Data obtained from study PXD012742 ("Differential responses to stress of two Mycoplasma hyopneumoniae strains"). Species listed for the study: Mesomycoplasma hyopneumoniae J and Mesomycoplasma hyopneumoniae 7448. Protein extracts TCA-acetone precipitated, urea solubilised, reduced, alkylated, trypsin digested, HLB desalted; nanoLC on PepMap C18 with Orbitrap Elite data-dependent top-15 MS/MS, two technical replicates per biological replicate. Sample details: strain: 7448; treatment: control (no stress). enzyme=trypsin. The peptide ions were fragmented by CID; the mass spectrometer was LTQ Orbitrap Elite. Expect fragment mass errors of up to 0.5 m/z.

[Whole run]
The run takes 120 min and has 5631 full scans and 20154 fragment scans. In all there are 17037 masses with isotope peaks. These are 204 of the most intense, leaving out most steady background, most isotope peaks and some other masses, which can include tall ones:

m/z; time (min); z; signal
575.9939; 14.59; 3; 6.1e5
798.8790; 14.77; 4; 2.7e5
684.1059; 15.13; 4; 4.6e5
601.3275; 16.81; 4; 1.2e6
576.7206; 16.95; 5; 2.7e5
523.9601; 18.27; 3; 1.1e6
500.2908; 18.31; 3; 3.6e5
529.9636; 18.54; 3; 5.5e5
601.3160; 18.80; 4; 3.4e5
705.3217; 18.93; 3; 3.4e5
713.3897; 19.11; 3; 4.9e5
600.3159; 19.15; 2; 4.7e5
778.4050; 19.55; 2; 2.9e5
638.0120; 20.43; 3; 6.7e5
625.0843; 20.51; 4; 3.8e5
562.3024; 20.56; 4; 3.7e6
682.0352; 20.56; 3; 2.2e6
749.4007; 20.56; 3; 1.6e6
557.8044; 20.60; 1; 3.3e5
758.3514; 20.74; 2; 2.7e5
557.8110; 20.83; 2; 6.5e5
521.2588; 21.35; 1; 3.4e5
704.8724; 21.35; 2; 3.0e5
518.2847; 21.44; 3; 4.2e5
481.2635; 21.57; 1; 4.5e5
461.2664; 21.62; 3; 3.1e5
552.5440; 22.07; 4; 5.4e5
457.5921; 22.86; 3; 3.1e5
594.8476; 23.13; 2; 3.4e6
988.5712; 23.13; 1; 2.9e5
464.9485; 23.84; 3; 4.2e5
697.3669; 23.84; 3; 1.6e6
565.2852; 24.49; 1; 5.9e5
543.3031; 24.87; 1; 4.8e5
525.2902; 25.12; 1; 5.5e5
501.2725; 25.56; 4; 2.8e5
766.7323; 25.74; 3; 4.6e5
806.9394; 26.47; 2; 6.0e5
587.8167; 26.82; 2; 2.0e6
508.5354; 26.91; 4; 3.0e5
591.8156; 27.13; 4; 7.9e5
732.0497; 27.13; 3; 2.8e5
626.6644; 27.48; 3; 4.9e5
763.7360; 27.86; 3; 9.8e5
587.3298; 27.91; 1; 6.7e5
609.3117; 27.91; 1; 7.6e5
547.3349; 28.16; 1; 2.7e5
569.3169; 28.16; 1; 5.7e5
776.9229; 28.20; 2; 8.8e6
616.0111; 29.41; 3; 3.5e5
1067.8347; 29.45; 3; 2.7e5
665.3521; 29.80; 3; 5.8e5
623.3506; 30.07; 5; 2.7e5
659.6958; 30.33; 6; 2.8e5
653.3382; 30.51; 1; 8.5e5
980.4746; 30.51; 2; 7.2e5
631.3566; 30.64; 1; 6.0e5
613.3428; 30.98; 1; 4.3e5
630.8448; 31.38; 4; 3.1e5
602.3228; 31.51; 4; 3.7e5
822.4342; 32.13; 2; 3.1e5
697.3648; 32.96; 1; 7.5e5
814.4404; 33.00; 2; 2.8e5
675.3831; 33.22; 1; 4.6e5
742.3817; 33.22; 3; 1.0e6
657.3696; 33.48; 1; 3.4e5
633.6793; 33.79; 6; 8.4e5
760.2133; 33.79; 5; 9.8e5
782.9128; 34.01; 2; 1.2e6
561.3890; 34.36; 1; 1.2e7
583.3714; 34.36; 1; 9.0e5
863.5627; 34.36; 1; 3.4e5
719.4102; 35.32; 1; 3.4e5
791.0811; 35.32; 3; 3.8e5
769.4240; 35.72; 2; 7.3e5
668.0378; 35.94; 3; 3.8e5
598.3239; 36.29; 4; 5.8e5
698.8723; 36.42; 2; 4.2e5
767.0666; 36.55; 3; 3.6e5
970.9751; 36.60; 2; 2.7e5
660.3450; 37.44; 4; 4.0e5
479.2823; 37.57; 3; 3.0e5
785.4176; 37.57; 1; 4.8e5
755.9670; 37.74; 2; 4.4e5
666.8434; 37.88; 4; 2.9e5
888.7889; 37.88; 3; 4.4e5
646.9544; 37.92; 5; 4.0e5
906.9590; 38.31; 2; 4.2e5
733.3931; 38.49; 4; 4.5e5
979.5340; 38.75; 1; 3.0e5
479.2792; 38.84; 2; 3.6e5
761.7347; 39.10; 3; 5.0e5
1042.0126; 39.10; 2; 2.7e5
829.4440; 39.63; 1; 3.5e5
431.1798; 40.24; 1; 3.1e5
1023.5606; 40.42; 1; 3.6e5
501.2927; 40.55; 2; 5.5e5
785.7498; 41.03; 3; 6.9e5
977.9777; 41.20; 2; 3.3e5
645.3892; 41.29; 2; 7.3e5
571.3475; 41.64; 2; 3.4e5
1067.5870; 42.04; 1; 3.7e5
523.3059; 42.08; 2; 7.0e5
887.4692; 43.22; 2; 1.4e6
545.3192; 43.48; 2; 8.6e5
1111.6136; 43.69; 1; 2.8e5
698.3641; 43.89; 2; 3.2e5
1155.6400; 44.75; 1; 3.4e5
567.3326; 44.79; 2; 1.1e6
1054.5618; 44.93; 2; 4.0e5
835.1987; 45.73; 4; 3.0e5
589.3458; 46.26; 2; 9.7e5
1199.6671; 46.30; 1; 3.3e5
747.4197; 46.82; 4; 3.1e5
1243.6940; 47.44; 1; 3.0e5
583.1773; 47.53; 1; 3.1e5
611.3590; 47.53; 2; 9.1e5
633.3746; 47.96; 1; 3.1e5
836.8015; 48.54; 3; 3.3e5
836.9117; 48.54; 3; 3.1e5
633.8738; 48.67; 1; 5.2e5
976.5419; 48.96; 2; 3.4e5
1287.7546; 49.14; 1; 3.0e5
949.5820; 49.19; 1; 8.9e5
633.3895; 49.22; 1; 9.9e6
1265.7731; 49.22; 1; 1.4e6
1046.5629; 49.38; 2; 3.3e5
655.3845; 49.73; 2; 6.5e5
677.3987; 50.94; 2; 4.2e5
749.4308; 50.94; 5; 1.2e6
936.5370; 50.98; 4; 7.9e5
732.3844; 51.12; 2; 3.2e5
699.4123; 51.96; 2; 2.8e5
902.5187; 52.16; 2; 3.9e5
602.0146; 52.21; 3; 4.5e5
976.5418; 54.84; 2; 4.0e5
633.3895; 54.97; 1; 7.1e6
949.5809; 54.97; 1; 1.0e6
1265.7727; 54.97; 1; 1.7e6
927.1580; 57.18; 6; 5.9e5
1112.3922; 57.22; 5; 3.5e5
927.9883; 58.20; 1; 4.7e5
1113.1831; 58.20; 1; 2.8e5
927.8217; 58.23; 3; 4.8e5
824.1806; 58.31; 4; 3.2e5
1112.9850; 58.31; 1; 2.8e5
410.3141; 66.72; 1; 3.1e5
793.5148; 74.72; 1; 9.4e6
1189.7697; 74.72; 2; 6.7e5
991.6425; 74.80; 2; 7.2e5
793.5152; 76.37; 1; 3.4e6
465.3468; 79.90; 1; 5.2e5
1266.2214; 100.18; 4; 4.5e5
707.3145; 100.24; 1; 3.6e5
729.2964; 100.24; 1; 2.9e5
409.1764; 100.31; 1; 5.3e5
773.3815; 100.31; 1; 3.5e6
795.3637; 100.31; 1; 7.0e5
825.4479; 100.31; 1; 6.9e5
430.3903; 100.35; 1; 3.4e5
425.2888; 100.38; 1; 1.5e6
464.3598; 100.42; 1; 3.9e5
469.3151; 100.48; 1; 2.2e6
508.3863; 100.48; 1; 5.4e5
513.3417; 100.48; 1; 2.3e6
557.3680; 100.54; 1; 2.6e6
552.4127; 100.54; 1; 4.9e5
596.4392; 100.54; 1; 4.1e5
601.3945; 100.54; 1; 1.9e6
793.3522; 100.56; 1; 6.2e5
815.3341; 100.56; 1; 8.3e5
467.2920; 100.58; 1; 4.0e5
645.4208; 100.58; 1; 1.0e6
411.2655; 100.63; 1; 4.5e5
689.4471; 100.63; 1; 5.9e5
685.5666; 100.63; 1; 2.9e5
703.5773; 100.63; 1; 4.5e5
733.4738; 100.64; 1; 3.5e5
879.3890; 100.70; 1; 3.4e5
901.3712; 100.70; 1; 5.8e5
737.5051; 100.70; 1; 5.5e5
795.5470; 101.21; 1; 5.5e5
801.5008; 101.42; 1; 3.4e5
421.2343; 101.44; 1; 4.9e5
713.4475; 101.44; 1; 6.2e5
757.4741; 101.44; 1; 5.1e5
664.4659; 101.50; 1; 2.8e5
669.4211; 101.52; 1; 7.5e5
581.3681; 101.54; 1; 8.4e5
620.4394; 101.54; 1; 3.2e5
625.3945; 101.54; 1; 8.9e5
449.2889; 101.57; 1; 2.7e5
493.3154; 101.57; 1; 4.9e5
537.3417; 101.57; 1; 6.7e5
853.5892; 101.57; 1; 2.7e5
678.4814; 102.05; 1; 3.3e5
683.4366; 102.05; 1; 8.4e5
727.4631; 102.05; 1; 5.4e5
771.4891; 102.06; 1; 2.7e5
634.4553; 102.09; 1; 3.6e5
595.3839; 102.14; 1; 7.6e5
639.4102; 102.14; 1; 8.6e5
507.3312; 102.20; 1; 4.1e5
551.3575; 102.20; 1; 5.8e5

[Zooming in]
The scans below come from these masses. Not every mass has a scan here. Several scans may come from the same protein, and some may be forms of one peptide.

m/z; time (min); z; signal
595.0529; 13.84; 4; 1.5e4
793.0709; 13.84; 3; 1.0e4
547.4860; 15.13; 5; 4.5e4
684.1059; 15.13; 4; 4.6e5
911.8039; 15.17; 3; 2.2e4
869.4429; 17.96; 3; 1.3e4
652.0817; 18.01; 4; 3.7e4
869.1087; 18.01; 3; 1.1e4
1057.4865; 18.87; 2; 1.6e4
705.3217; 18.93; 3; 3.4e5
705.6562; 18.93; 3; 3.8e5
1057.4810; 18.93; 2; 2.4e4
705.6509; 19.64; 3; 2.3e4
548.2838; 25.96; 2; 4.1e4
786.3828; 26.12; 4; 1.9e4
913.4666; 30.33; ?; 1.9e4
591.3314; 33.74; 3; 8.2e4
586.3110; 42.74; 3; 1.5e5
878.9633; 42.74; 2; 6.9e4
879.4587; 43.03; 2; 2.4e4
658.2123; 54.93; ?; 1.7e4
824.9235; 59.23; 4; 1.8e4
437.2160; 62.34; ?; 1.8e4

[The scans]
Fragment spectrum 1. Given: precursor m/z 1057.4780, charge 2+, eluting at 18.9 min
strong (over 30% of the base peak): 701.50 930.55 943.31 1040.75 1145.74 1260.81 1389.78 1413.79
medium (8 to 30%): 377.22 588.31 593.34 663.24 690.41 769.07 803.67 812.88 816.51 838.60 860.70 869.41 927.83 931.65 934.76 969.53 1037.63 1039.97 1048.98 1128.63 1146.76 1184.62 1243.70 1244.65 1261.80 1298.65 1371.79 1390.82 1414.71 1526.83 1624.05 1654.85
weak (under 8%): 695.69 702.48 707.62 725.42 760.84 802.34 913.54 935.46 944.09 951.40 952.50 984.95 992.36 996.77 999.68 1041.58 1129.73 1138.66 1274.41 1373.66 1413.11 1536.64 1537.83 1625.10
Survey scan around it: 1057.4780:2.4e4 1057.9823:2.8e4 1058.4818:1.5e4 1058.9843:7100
Proposed sequence: NDFNSFEDSKNDIQNQAK
Estimated confidence: very high, 99%
Ions assigned:
  943.31 y16++
  1145.74 y10
  1389.78 y12
  930.55 y8
  1260.81 y11
  701.50 y6
  1413.79 b12
  1146.76 y10 13C
  816.51 y7
  1414.71 b12 13C
  1261.80 y11 13C
  1526.83 b13
  969.53 b8
  931.65 y8 13C
  869.41 y15++
  1128.63 y10-NH3
  588.31 y5
  812.88 y14++
  1390.82 y12 13C
  1624.05 y14
  1298.65 b11
  1371.79 y12-H2O
  1243.70 y11-NH3
  769.07 y13++
  377.22 b3
  1654.85 b14
  803.67 y14-H2O++
  860.70 y15-H2O++
  1184.62 b10
  1244.65 y11-NH3 13C
  913.54 y8-NH3
  702.48 y6 13C
  952.50 b8-NH3
  725.42 b6
  1625.10 y14 13C
  1129.73 y10-NH3 13C
  951.40 b8-H2O
  695.69 y12++

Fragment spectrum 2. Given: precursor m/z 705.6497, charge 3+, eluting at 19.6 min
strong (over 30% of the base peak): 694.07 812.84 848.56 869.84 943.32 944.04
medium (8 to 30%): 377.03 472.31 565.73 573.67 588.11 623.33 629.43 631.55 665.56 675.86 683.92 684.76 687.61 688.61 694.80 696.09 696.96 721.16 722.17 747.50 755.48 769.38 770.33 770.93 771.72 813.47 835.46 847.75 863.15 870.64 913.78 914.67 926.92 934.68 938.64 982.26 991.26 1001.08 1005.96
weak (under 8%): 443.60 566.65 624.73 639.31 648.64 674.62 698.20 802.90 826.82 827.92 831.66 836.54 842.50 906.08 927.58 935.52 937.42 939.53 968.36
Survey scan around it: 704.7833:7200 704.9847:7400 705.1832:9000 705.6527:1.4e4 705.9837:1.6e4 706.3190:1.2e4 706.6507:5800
Proposed sequence: NDFNSFEDSKN[+0.9840]DIQNQAK
Estimated confidence: low, 40%
Alternative assignments: NDFNSFEDSKNDIQN[+0.9840]QAK (very low, 30%); NDFNSFEDSKNDIQNQ[+0.9840]AK (very low, 15%); NDFNSFEDSKNDIQ[+0.9840]NQAK (very low, 10%)
Localization is not certain.
Ions assigned (top candidate):
  943.32 y16++
  869.84 y15++
  812.84 y14++
  696.09 y12++
  769.38 y13++
  631.55 y11++
  1001.08 y17++
  755.48 b13-H2O++
  573.67 y10++
  588.11 y5

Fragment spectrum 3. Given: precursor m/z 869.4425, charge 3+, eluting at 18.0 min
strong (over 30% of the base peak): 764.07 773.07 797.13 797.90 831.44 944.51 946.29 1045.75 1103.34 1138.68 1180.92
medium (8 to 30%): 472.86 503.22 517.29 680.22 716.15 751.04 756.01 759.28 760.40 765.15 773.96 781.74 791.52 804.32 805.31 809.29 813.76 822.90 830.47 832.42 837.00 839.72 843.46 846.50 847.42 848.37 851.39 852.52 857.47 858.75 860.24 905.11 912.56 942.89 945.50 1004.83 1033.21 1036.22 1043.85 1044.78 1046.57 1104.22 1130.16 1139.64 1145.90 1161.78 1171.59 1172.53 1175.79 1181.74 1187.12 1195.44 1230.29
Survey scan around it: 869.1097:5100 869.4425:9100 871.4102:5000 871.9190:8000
Proposed sequence: TDLADNSTKNDATNTVLAQEKEVK selected as M+1
Estimated confidence: high, 85%
Alternative assignments: TDLADNSTKNDATN[+0.9840]TVLAQEKEVK (very low, 10%)
The extra dalton could be deamidation or an isotope peak.
Ions assigned (top candidate):
  1180.92 b22++
  944.51 y8
  831.44 y7
  1103.34 y20++
  773.07 b15-H2O++ or y14++
  1045.75 y19++
  1138.68 y21++
  946.29 b9
  797.13 y22+++
  945.50 y8 13C
  832.42 y7 13C
  830.47 y15++
  503.22 y4
  1195.44 y22++
  716.15 y13++
  1230.29 b23++

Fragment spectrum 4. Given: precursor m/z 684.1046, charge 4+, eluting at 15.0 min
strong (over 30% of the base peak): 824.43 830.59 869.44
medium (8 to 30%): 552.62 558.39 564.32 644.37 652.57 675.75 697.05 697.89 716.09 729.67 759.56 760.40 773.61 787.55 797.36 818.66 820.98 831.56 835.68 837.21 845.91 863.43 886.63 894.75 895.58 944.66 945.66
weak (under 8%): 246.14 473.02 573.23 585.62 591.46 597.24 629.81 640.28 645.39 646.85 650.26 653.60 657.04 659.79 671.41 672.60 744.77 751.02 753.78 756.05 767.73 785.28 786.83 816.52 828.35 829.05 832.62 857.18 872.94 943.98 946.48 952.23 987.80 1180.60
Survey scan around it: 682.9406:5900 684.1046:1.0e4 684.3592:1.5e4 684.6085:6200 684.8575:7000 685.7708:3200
Proposed sequence: KTDLADNSTKNDATNTVLAQEKEVK
Estimated confidence: very high, 99%
Ions assigned:
  869.44 y24+++
  830.59 y15++
  824.43 b23-H2O+++
  835.68 y23+++
  944.66 y8
  863.43 b24+++ or y24-H2O+++
  644.37 b6
  945.66 y8 13C
  837.21 b16-H2O++
  797.36 y22+++
  895.58 b17++
  845.91 b16++
  759.56 y21+++
  652.57 b12++
  886.63 b17-H2O++
  716.09 y13++
  773.61 y14++
  894.75 y16++
  828.35 b8-NH3
  645.39 b6 13C
  246.14 y2
  473.02 y8++
  952.23 b18++
  987.80 b19++

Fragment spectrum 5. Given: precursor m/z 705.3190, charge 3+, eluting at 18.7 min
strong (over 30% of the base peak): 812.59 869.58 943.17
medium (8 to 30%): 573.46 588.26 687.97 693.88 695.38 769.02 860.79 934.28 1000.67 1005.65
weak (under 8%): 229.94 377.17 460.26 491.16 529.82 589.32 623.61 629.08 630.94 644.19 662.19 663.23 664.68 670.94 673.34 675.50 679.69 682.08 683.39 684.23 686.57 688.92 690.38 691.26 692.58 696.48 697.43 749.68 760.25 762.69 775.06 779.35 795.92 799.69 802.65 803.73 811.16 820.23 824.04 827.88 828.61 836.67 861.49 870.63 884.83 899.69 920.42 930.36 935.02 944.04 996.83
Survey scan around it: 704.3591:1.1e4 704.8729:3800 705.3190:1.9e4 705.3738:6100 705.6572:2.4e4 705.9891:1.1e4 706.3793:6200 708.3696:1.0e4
Same neutral mass as scan 1, in a different charge state and at about the same time. Shared peaks include scan 1's b3, y5, y8, y12++, y13++, y14++, y15++ and y16++.
Proposed sequence: NDFNSFEDSKNDIQNQAK
Estimated confidence: very high, 99%
Ions assigned:
  943.17 y16++
  869.58 y15++
  812.59 y14++
  769.02 y13++
  934.28 y16-H2O++ or y16-NH3++
  695.38 y12++
  573.46 y10++
  1000.67 y17++
  860.79 y15-H2O++ or y15-NH3++
  588.26 y5
  630.94 y11++
  377.17 b3
  460.26 y4
  491.16 b4
  827.88 b14++
  589.32 y5 13C
  930.36 y8
  529.82 y9++

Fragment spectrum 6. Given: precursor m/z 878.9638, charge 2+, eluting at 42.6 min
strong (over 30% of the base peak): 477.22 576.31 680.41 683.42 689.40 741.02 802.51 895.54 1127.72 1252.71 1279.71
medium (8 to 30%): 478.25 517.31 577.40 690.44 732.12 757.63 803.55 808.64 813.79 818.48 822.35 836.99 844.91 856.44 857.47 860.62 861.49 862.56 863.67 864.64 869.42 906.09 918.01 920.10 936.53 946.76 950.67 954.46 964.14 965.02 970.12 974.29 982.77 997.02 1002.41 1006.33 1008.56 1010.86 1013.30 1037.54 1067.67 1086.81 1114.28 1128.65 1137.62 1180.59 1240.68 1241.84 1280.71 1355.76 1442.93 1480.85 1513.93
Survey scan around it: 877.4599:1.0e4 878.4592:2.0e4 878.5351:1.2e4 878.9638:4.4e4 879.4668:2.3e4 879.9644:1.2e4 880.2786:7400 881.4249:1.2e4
Proposed sequence: IYDLDELSKYASLAR
Estimated confidence: very high, 99%
Ions assigned:
  477.22 a4
  895.54 y8
  680.41 y6
  1252.71 y11
  683.42 y12++
  741.02 y13++
  1008.56 y9
  1137.62 y10
  1240.68 b10
  808.64 y7
  862.56 b7
  1480.85 y13
  517.31 y5
  863.67 b7 13C
  1241.84 b10 13C

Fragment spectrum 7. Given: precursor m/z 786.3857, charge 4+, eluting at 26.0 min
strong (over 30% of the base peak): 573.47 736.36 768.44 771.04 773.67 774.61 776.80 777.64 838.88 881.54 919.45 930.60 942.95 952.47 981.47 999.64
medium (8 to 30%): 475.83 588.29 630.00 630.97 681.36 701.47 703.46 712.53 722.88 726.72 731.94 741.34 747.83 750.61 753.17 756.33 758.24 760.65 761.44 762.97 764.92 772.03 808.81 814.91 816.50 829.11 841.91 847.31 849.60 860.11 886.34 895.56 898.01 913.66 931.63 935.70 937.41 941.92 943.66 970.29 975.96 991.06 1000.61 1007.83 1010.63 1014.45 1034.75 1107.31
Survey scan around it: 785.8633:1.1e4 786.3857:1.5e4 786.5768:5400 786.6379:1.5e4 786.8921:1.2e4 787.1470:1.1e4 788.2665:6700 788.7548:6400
Compared with scan 1, this peptide measures about 1028.57 Da heavier. Recurring here: scan 1's y5, y6, y7, y8 and y16++.
Proposed sequence: NSSVIKFPRNDFNSFEDSKNDIQNQAK
Estimated confidence: very high, 99%
Ions assigned:
  919.45 y23+++
  999.64 b17++ or b26+++
  838.88 y21+++
  881.54 y22+++
  952.47 y24+++
  573.47 y10++
  981.47 y25+++
  930.60 y8
  942.95 y16++
  630.00 b11++
  931.63 y8 13C
  941.92 b16++
  816.50 y7
  701.47 y6
  703.46 b12++
  1107.31 b19++
  588.29 y5

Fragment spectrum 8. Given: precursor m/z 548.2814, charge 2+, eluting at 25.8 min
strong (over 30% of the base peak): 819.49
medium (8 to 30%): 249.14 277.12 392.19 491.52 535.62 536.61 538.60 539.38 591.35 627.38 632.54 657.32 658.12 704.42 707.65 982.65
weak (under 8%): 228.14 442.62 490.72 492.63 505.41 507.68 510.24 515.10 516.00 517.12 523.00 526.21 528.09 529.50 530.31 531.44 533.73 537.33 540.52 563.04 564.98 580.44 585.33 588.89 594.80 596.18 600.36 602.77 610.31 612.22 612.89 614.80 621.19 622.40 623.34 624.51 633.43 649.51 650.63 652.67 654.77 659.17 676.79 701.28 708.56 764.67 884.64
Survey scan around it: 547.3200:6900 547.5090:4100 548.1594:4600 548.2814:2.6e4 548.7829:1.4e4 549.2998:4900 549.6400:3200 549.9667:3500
Proposed sequence: IYDLDELSK
Estimated confidence: high, 95%
Ions assigned:
  819.49 y7
  249.14 a2
  539.38 precursor-H2O++
  982.65 y8
  277.12 b2
  704.42 y6
  591.35 y5
  392.19 b3
  505.41 b4

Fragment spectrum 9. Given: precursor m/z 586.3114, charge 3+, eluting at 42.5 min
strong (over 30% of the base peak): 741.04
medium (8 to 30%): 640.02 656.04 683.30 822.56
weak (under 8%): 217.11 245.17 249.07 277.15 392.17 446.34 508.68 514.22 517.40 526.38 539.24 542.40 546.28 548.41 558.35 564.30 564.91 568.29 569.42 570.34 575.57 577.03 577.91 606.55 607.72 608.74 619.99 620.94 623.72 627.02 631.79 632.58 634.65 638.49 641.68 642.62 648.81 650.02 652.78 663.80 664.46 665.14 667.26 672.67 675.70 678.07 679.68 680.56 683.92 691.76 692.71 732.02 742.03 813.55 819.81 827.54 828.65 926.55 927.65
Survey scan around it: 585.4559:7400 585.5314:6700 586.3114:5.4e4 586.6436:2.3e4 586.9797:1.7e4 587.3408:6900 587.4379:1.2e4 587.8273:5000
The same neutral mass as scan 6, in a different charge state and at about the same time. The peaks in common include that scan's y5, y12++ and y13++.
Proposed sequence: IYDLDELSKYASLAR
Estimated confidence: very high, 99%
Ions assigned:
  741.04 y13++
  822.56 y14++
  683.30 y12++
  656.04 b11++
  627.02 y11++
  446.34 y4
  277.15 b2
  517.40 y5
  392.17 b3

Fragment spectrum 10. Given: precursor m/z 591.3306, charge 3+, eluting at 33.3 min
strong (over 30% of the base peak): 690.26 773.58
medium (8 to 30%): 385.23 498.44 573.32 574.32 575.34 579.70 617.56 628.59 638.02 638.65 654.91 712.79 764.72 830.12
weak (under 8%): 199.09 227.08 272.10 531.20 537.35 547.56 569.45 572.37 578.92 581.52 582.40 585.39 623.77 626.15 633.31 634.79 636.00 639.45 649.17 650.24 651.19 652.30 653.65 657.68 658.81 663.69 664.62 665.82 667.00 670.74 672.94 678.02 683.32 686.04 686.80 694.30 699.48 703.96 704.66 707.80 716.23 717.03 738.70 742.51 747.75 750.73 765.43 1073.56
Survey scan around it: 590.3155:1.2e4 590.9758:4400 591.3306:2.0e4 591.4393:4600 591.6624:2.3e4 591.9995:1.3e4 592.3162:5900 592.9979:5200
Proposed sequence: ILNGKVGDFENSLLPR
Estimated confidence: very high, 99%
Ions assigned:
  773.58 y14++
  764.72 y14-H2O++
  385.23 y3
  830.12 y15++
  498.44 y4
  638.02 b12++
  699.48 y6
  272.10 y2
  227.08 b2

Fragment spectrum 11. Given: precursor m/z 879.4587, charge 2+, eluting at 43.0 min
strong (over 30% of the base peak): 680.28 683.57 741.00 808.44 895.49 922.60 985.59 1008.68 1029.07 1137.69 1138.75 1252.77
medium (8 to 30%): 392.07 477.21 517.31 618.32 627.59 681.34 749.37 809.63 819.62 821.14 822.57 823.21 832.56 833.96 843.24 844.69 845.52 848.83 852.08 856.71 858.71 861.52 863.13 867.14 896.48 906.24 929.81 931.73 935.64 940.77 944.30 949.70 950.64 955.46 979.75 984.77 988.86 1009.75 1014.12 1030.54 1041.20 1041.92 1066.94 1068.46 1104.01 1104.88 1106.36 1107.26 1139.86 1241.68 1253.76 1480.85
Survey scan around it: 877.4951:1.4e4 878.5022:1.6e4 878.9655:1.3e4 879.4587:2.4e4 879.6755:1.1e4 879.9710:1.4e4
Proposed sequence: IYDLDELSKYASLAR selected as M+1
Estimated confidence: very high, 99%
Ions assigned:
  895.49 y8
  741.00 y13++
  680.28 y6
  683.57 y12++
  1008.68 y9
  1252.77 y11
  1137.69 y10
  808.44 y7
  1138.75 y10 13C
  822.57 y14++
  681.34 y6 13C
  517.31 y5
  896.48 y8 13C
  1253.76 y11 13C
  749.37 b6
  809.63 y7 13C
  477.21 a4
  1480.85 y13
  1009.75 y9 13C
  392.07 b3

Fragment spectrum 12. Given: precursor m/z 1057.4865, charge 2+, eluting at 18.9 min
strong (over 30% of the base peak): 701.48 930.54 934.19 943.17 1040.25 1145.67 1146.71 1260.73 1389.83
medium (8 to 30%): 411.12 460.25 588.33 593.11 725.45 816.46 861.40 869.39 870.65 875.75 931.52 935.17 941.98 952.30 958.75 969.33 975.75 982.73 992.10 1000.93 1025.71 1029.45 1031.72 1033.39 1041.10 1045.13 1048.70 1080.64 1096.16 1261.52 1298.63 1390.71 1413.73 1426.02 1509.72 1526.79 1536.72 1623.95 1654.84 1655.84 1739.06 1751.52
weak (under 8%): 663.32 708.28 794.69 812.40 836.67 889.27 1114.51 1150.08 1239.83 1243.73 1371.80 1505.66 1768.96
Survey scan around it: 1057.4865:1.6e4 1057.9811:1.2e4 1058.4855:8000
The same precursor as scan 1 and at about the same time. Recurring here: scan 1's y7, y8, y10, y11, y12, y14, y14++ and y16++.
Proposed sequence: NDFNSFEDSKNDIQNQAK
Estimated confidence: very high, 99%
Ions assigned:
  1145.67 y10
  943.17 y16++
  930.54 y8
  1389.83 y12
  934.19 y16-H2O++
  701.48 y6
  1146.71 y10 13C
  1260.73 y11
  1526.79 b13
  1413.73 b12
  1048.70 precursor-H2O++
  588.33 y5
  1654.84 b14
  460.25 y4
  1623.95 y14
  1536.72 y13
  1390.71 y12 13C
  952.30 b8-NH3
  593.11 b10++
  1655.84 b14 13C
  816.46 y7
  969.33 b8
  725.45 b6
  1509.72 b13-NH3
  1298.63 b11
  931.52 y8 13C
  1000.93 y17++
  708.28 b6-NH3
  1243.73 y11-NH3
  1371.80 y12-H2O
  1768.96 b15
  812.40 y14++

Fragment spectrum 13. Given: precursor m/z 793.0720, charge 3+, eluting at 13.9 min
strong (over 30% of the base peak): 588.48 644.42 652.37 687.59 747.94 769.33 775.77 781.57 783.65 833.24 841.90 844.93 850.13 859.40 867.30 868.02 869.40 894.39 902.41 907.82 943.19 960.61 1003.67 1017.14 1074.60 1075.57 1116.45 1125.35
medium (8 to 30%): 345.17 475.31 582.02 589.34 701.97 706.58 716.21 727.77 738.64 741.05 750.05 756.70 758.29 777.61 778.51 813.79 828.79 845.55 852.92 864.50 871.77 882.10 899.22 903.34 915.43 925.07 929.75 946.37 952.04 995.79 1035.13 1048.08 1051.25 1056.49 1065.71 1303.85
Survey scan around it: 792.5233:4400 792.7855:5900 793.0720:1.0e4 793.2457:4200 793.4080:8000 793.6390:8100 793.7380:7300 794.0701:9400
Proposed sequence: KTDLADNSTKNDATNTVLAQEK
Estimated confidence: very high, 99%
Ions assigned:
  1125.35 y21++
  902.41 y8
  1017.14 y19++
  1116.45 b21++
  687.59 y6
  867.30 y16++
  1003.67 y9
  652.37 y12++ or b12++
  644.42 b6
  588.48 y5
  960.61 y18++
  738.64 b14++
  845.55 b8
  946.37 b9
  1303.85 y12 or b12
  925.07 y17++
  903.34 y8 13C
  475.31 y4
  345.17 b3
  589.34 y5 13C
  1065.71 y20-H2O++

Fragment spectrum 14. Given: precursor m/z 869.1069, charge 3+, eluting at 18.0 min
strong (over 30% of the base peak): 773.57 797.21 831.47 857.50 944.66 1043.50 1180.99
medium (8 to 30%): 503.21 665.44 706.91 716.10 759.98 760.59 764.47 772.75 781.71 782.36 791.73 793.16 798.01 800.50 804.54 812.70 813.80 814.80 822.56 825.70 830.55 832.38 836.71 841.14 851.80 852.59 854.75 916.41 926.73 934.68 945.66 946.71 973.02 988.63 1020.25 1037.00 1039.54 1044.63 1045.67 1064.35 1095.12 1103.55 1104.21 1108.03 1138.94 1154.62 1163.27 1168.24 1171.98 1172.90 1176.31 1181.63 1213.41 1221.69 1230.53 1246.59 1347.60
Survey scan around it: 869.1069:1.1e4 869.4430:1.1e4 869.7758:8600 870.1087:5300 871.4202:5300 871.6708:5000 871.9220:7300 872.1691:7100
Compared with scan 4, this peptide measures about 128.09 Da lighter. Recurring here: that scan's y8, y13++, y14++, y15++ and y22+++.
Proposed sequence: TDLADNSTKNDATNTVLAQEKEVK
Estimated confidence: very high, 99%
Ions assigned:
  944.66 y8
  831.47 y7
  1180.99 b22++
  797.21 y22+++
  1043.50 y9
  773.57 y14++
  1138.94 y21++
  945.66 y8 13C
  1045.67 y19++
  716.10 y13++
  830.55 y15++
  832.38 y7 13C
  503.21 y4
  760.59 y6
  988.63 y18++
  1044.63 y9 13C
  1246.59 b12
  1347.60 b13

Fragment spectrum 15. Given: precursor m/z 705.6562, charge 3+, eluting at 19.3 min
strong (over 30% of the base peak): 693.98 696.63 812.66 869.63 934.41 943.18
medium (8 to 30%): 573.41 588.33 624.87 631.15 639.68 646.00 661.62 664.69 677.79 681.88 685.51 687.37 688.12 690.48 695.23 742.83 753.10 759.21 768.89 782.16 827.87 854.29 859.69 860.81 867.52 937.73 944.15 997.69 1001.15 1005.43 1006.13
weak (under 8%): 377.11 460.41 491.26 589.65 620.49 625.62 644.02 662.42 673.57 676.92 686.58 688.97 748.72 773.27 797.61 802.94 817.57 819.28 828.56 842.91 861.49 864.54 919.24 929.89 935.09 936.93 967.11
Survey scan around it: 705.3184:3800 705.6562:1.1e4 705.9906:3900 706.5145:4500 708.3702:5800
Proposed sequence: NDFNSFEDSKNDIQNQAK selected as M+1
Estimated confidence: high, 95%
Ions assigned:
  943.18 y16++
  869.63 y15++
  812.66 y14++
  588.33 y5
  768.89 y13++
  827.87 b14++
  631.15 y11++
  695.23 y12++
  573.41 y10++
  854.29 b7
  377.11 b3
  491.26 b4
  460.41 y4

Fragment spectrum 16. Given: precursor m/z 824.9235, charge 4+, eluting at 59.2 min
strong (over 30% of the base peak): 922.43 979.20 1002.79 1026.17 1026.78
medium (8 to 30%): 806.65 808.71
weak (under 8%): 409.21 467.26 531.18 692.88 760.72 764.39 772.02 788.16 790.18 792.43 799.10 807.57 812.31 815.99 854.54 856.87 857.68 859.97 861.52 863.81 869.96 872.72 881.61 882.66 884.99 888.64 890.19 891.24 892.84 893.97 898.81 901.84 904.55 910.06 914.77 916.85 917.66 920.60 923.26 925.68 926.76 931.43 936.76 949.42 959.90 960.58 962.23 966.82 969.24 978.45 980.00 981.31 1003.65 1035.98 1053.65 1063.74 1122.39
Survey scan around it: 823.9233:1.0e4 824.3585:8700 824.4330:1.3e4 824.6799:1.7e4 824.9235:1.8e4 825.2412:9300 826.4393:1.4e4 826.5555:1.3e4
Proposed sequence: no reliable match

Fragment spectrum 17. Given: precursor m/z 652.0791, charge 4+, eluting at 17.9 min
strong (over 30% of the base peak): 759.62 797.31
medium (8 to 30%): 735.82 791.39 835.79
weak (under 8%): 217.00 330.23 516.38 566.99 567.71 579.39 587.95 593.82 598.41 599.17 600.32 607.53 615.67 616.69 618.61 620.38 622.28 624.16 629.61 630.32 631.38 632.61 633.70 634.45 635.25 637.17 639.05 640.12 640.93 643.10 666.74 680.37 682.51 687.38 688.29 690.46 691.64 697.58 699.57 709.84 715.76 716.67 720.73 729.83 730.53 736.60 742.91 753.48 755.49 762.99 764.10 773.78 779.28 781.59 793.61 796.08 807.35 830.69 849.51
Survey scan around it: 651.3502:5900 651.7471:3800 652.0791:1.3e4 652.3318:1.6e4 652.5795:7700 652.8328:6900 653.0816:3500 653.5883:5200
Compared with scan 4, the neutral mass is about 128.10 Da lighter. Shared peaks include that scan's y21+++, y22+++ and y23+++.
Proposed sequence: TDLADNSTKNDATNTVLAQEKEVK
Estimated confidence: very high, 99%
Ions assigned:
  797.31 y22+++
  759.62 y21+++
  735.82 y20+++
  835.79 y23+++
  791.39 y22-H2O+++
  630.32 b6

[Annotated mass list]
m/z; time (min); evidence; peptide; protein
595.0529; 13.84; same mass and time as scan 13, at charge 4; KTDLADNSTKNDATNTVLAQEK; rplV
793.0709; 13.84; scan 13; KTDLADNSTKNDATNTVLAQEK; rplV
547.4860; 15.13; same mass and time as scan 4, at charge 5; KTDLADNSTKNDATNTVLAQEKEVK; rplV
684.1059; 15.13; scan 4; KTDLADNSTKNDATNTVLAQEKEVK; rplV
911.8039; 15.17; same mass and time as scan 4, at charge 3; KTDLADNSTKNDATNTVLAQEKEVK; rplV
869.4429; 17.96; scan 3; TDLADNSTKNDATNTVLAQEKEVK selected as M+1; rplV
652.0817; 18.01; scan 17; TDLADNSTKNDATNTVLAQEKEVK; rplV
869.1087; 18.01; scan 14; TDLADNSTKNDATNTVLAQEKEVK; rplV
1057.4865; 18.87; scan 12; NDFNSFEDSKNDIQNQAK; lon
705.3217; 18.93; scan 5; NDFNSFEDSKNDIQNQAK; lon
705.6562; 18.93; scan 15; NDFNSFEDSKNDIQNQAK selected as M+1; lon
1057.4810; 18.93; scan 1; NDFNSFEDSKNDIQNQAK; lon
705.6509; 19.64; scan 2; NDFNSFEDSKN[+0.9840]DIQNQAK (site uncertain); lon
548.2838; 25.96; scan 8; IYDLDELSK; lon
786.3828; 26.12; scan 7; NSSVIKFPRNDFNSFEDSKNDIQNQAK; lon
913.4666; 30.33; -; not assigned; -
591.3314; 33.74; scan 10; ILNGKVGDFENSLLPR; lon
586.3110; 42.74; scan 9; IYDLDELSKYASLAR; lon
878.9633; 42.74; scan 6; IYDLDELSKYASLAR; lon
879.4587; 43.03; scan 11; IYDLDELSKYASLAR selected as M+1; lon
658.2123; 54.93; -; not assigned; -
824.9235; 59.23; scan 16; not assigned; -
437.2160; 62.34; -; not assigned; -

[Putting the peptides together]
- Scans 1, 2, 5, 6, 7, 8, 9, 10, 11, 12 and 15: 5 peptides of Lon protease (lon, Q600B5). These scans cover residues 69-126 of its 870 residues.
- Scans 3, 4, 13, 14 and 17: 3 peptides of Large ribosomal subunit protein uL22 (rplV, Q4A8H6). These scans cover residues 179-203 of its 203 residues.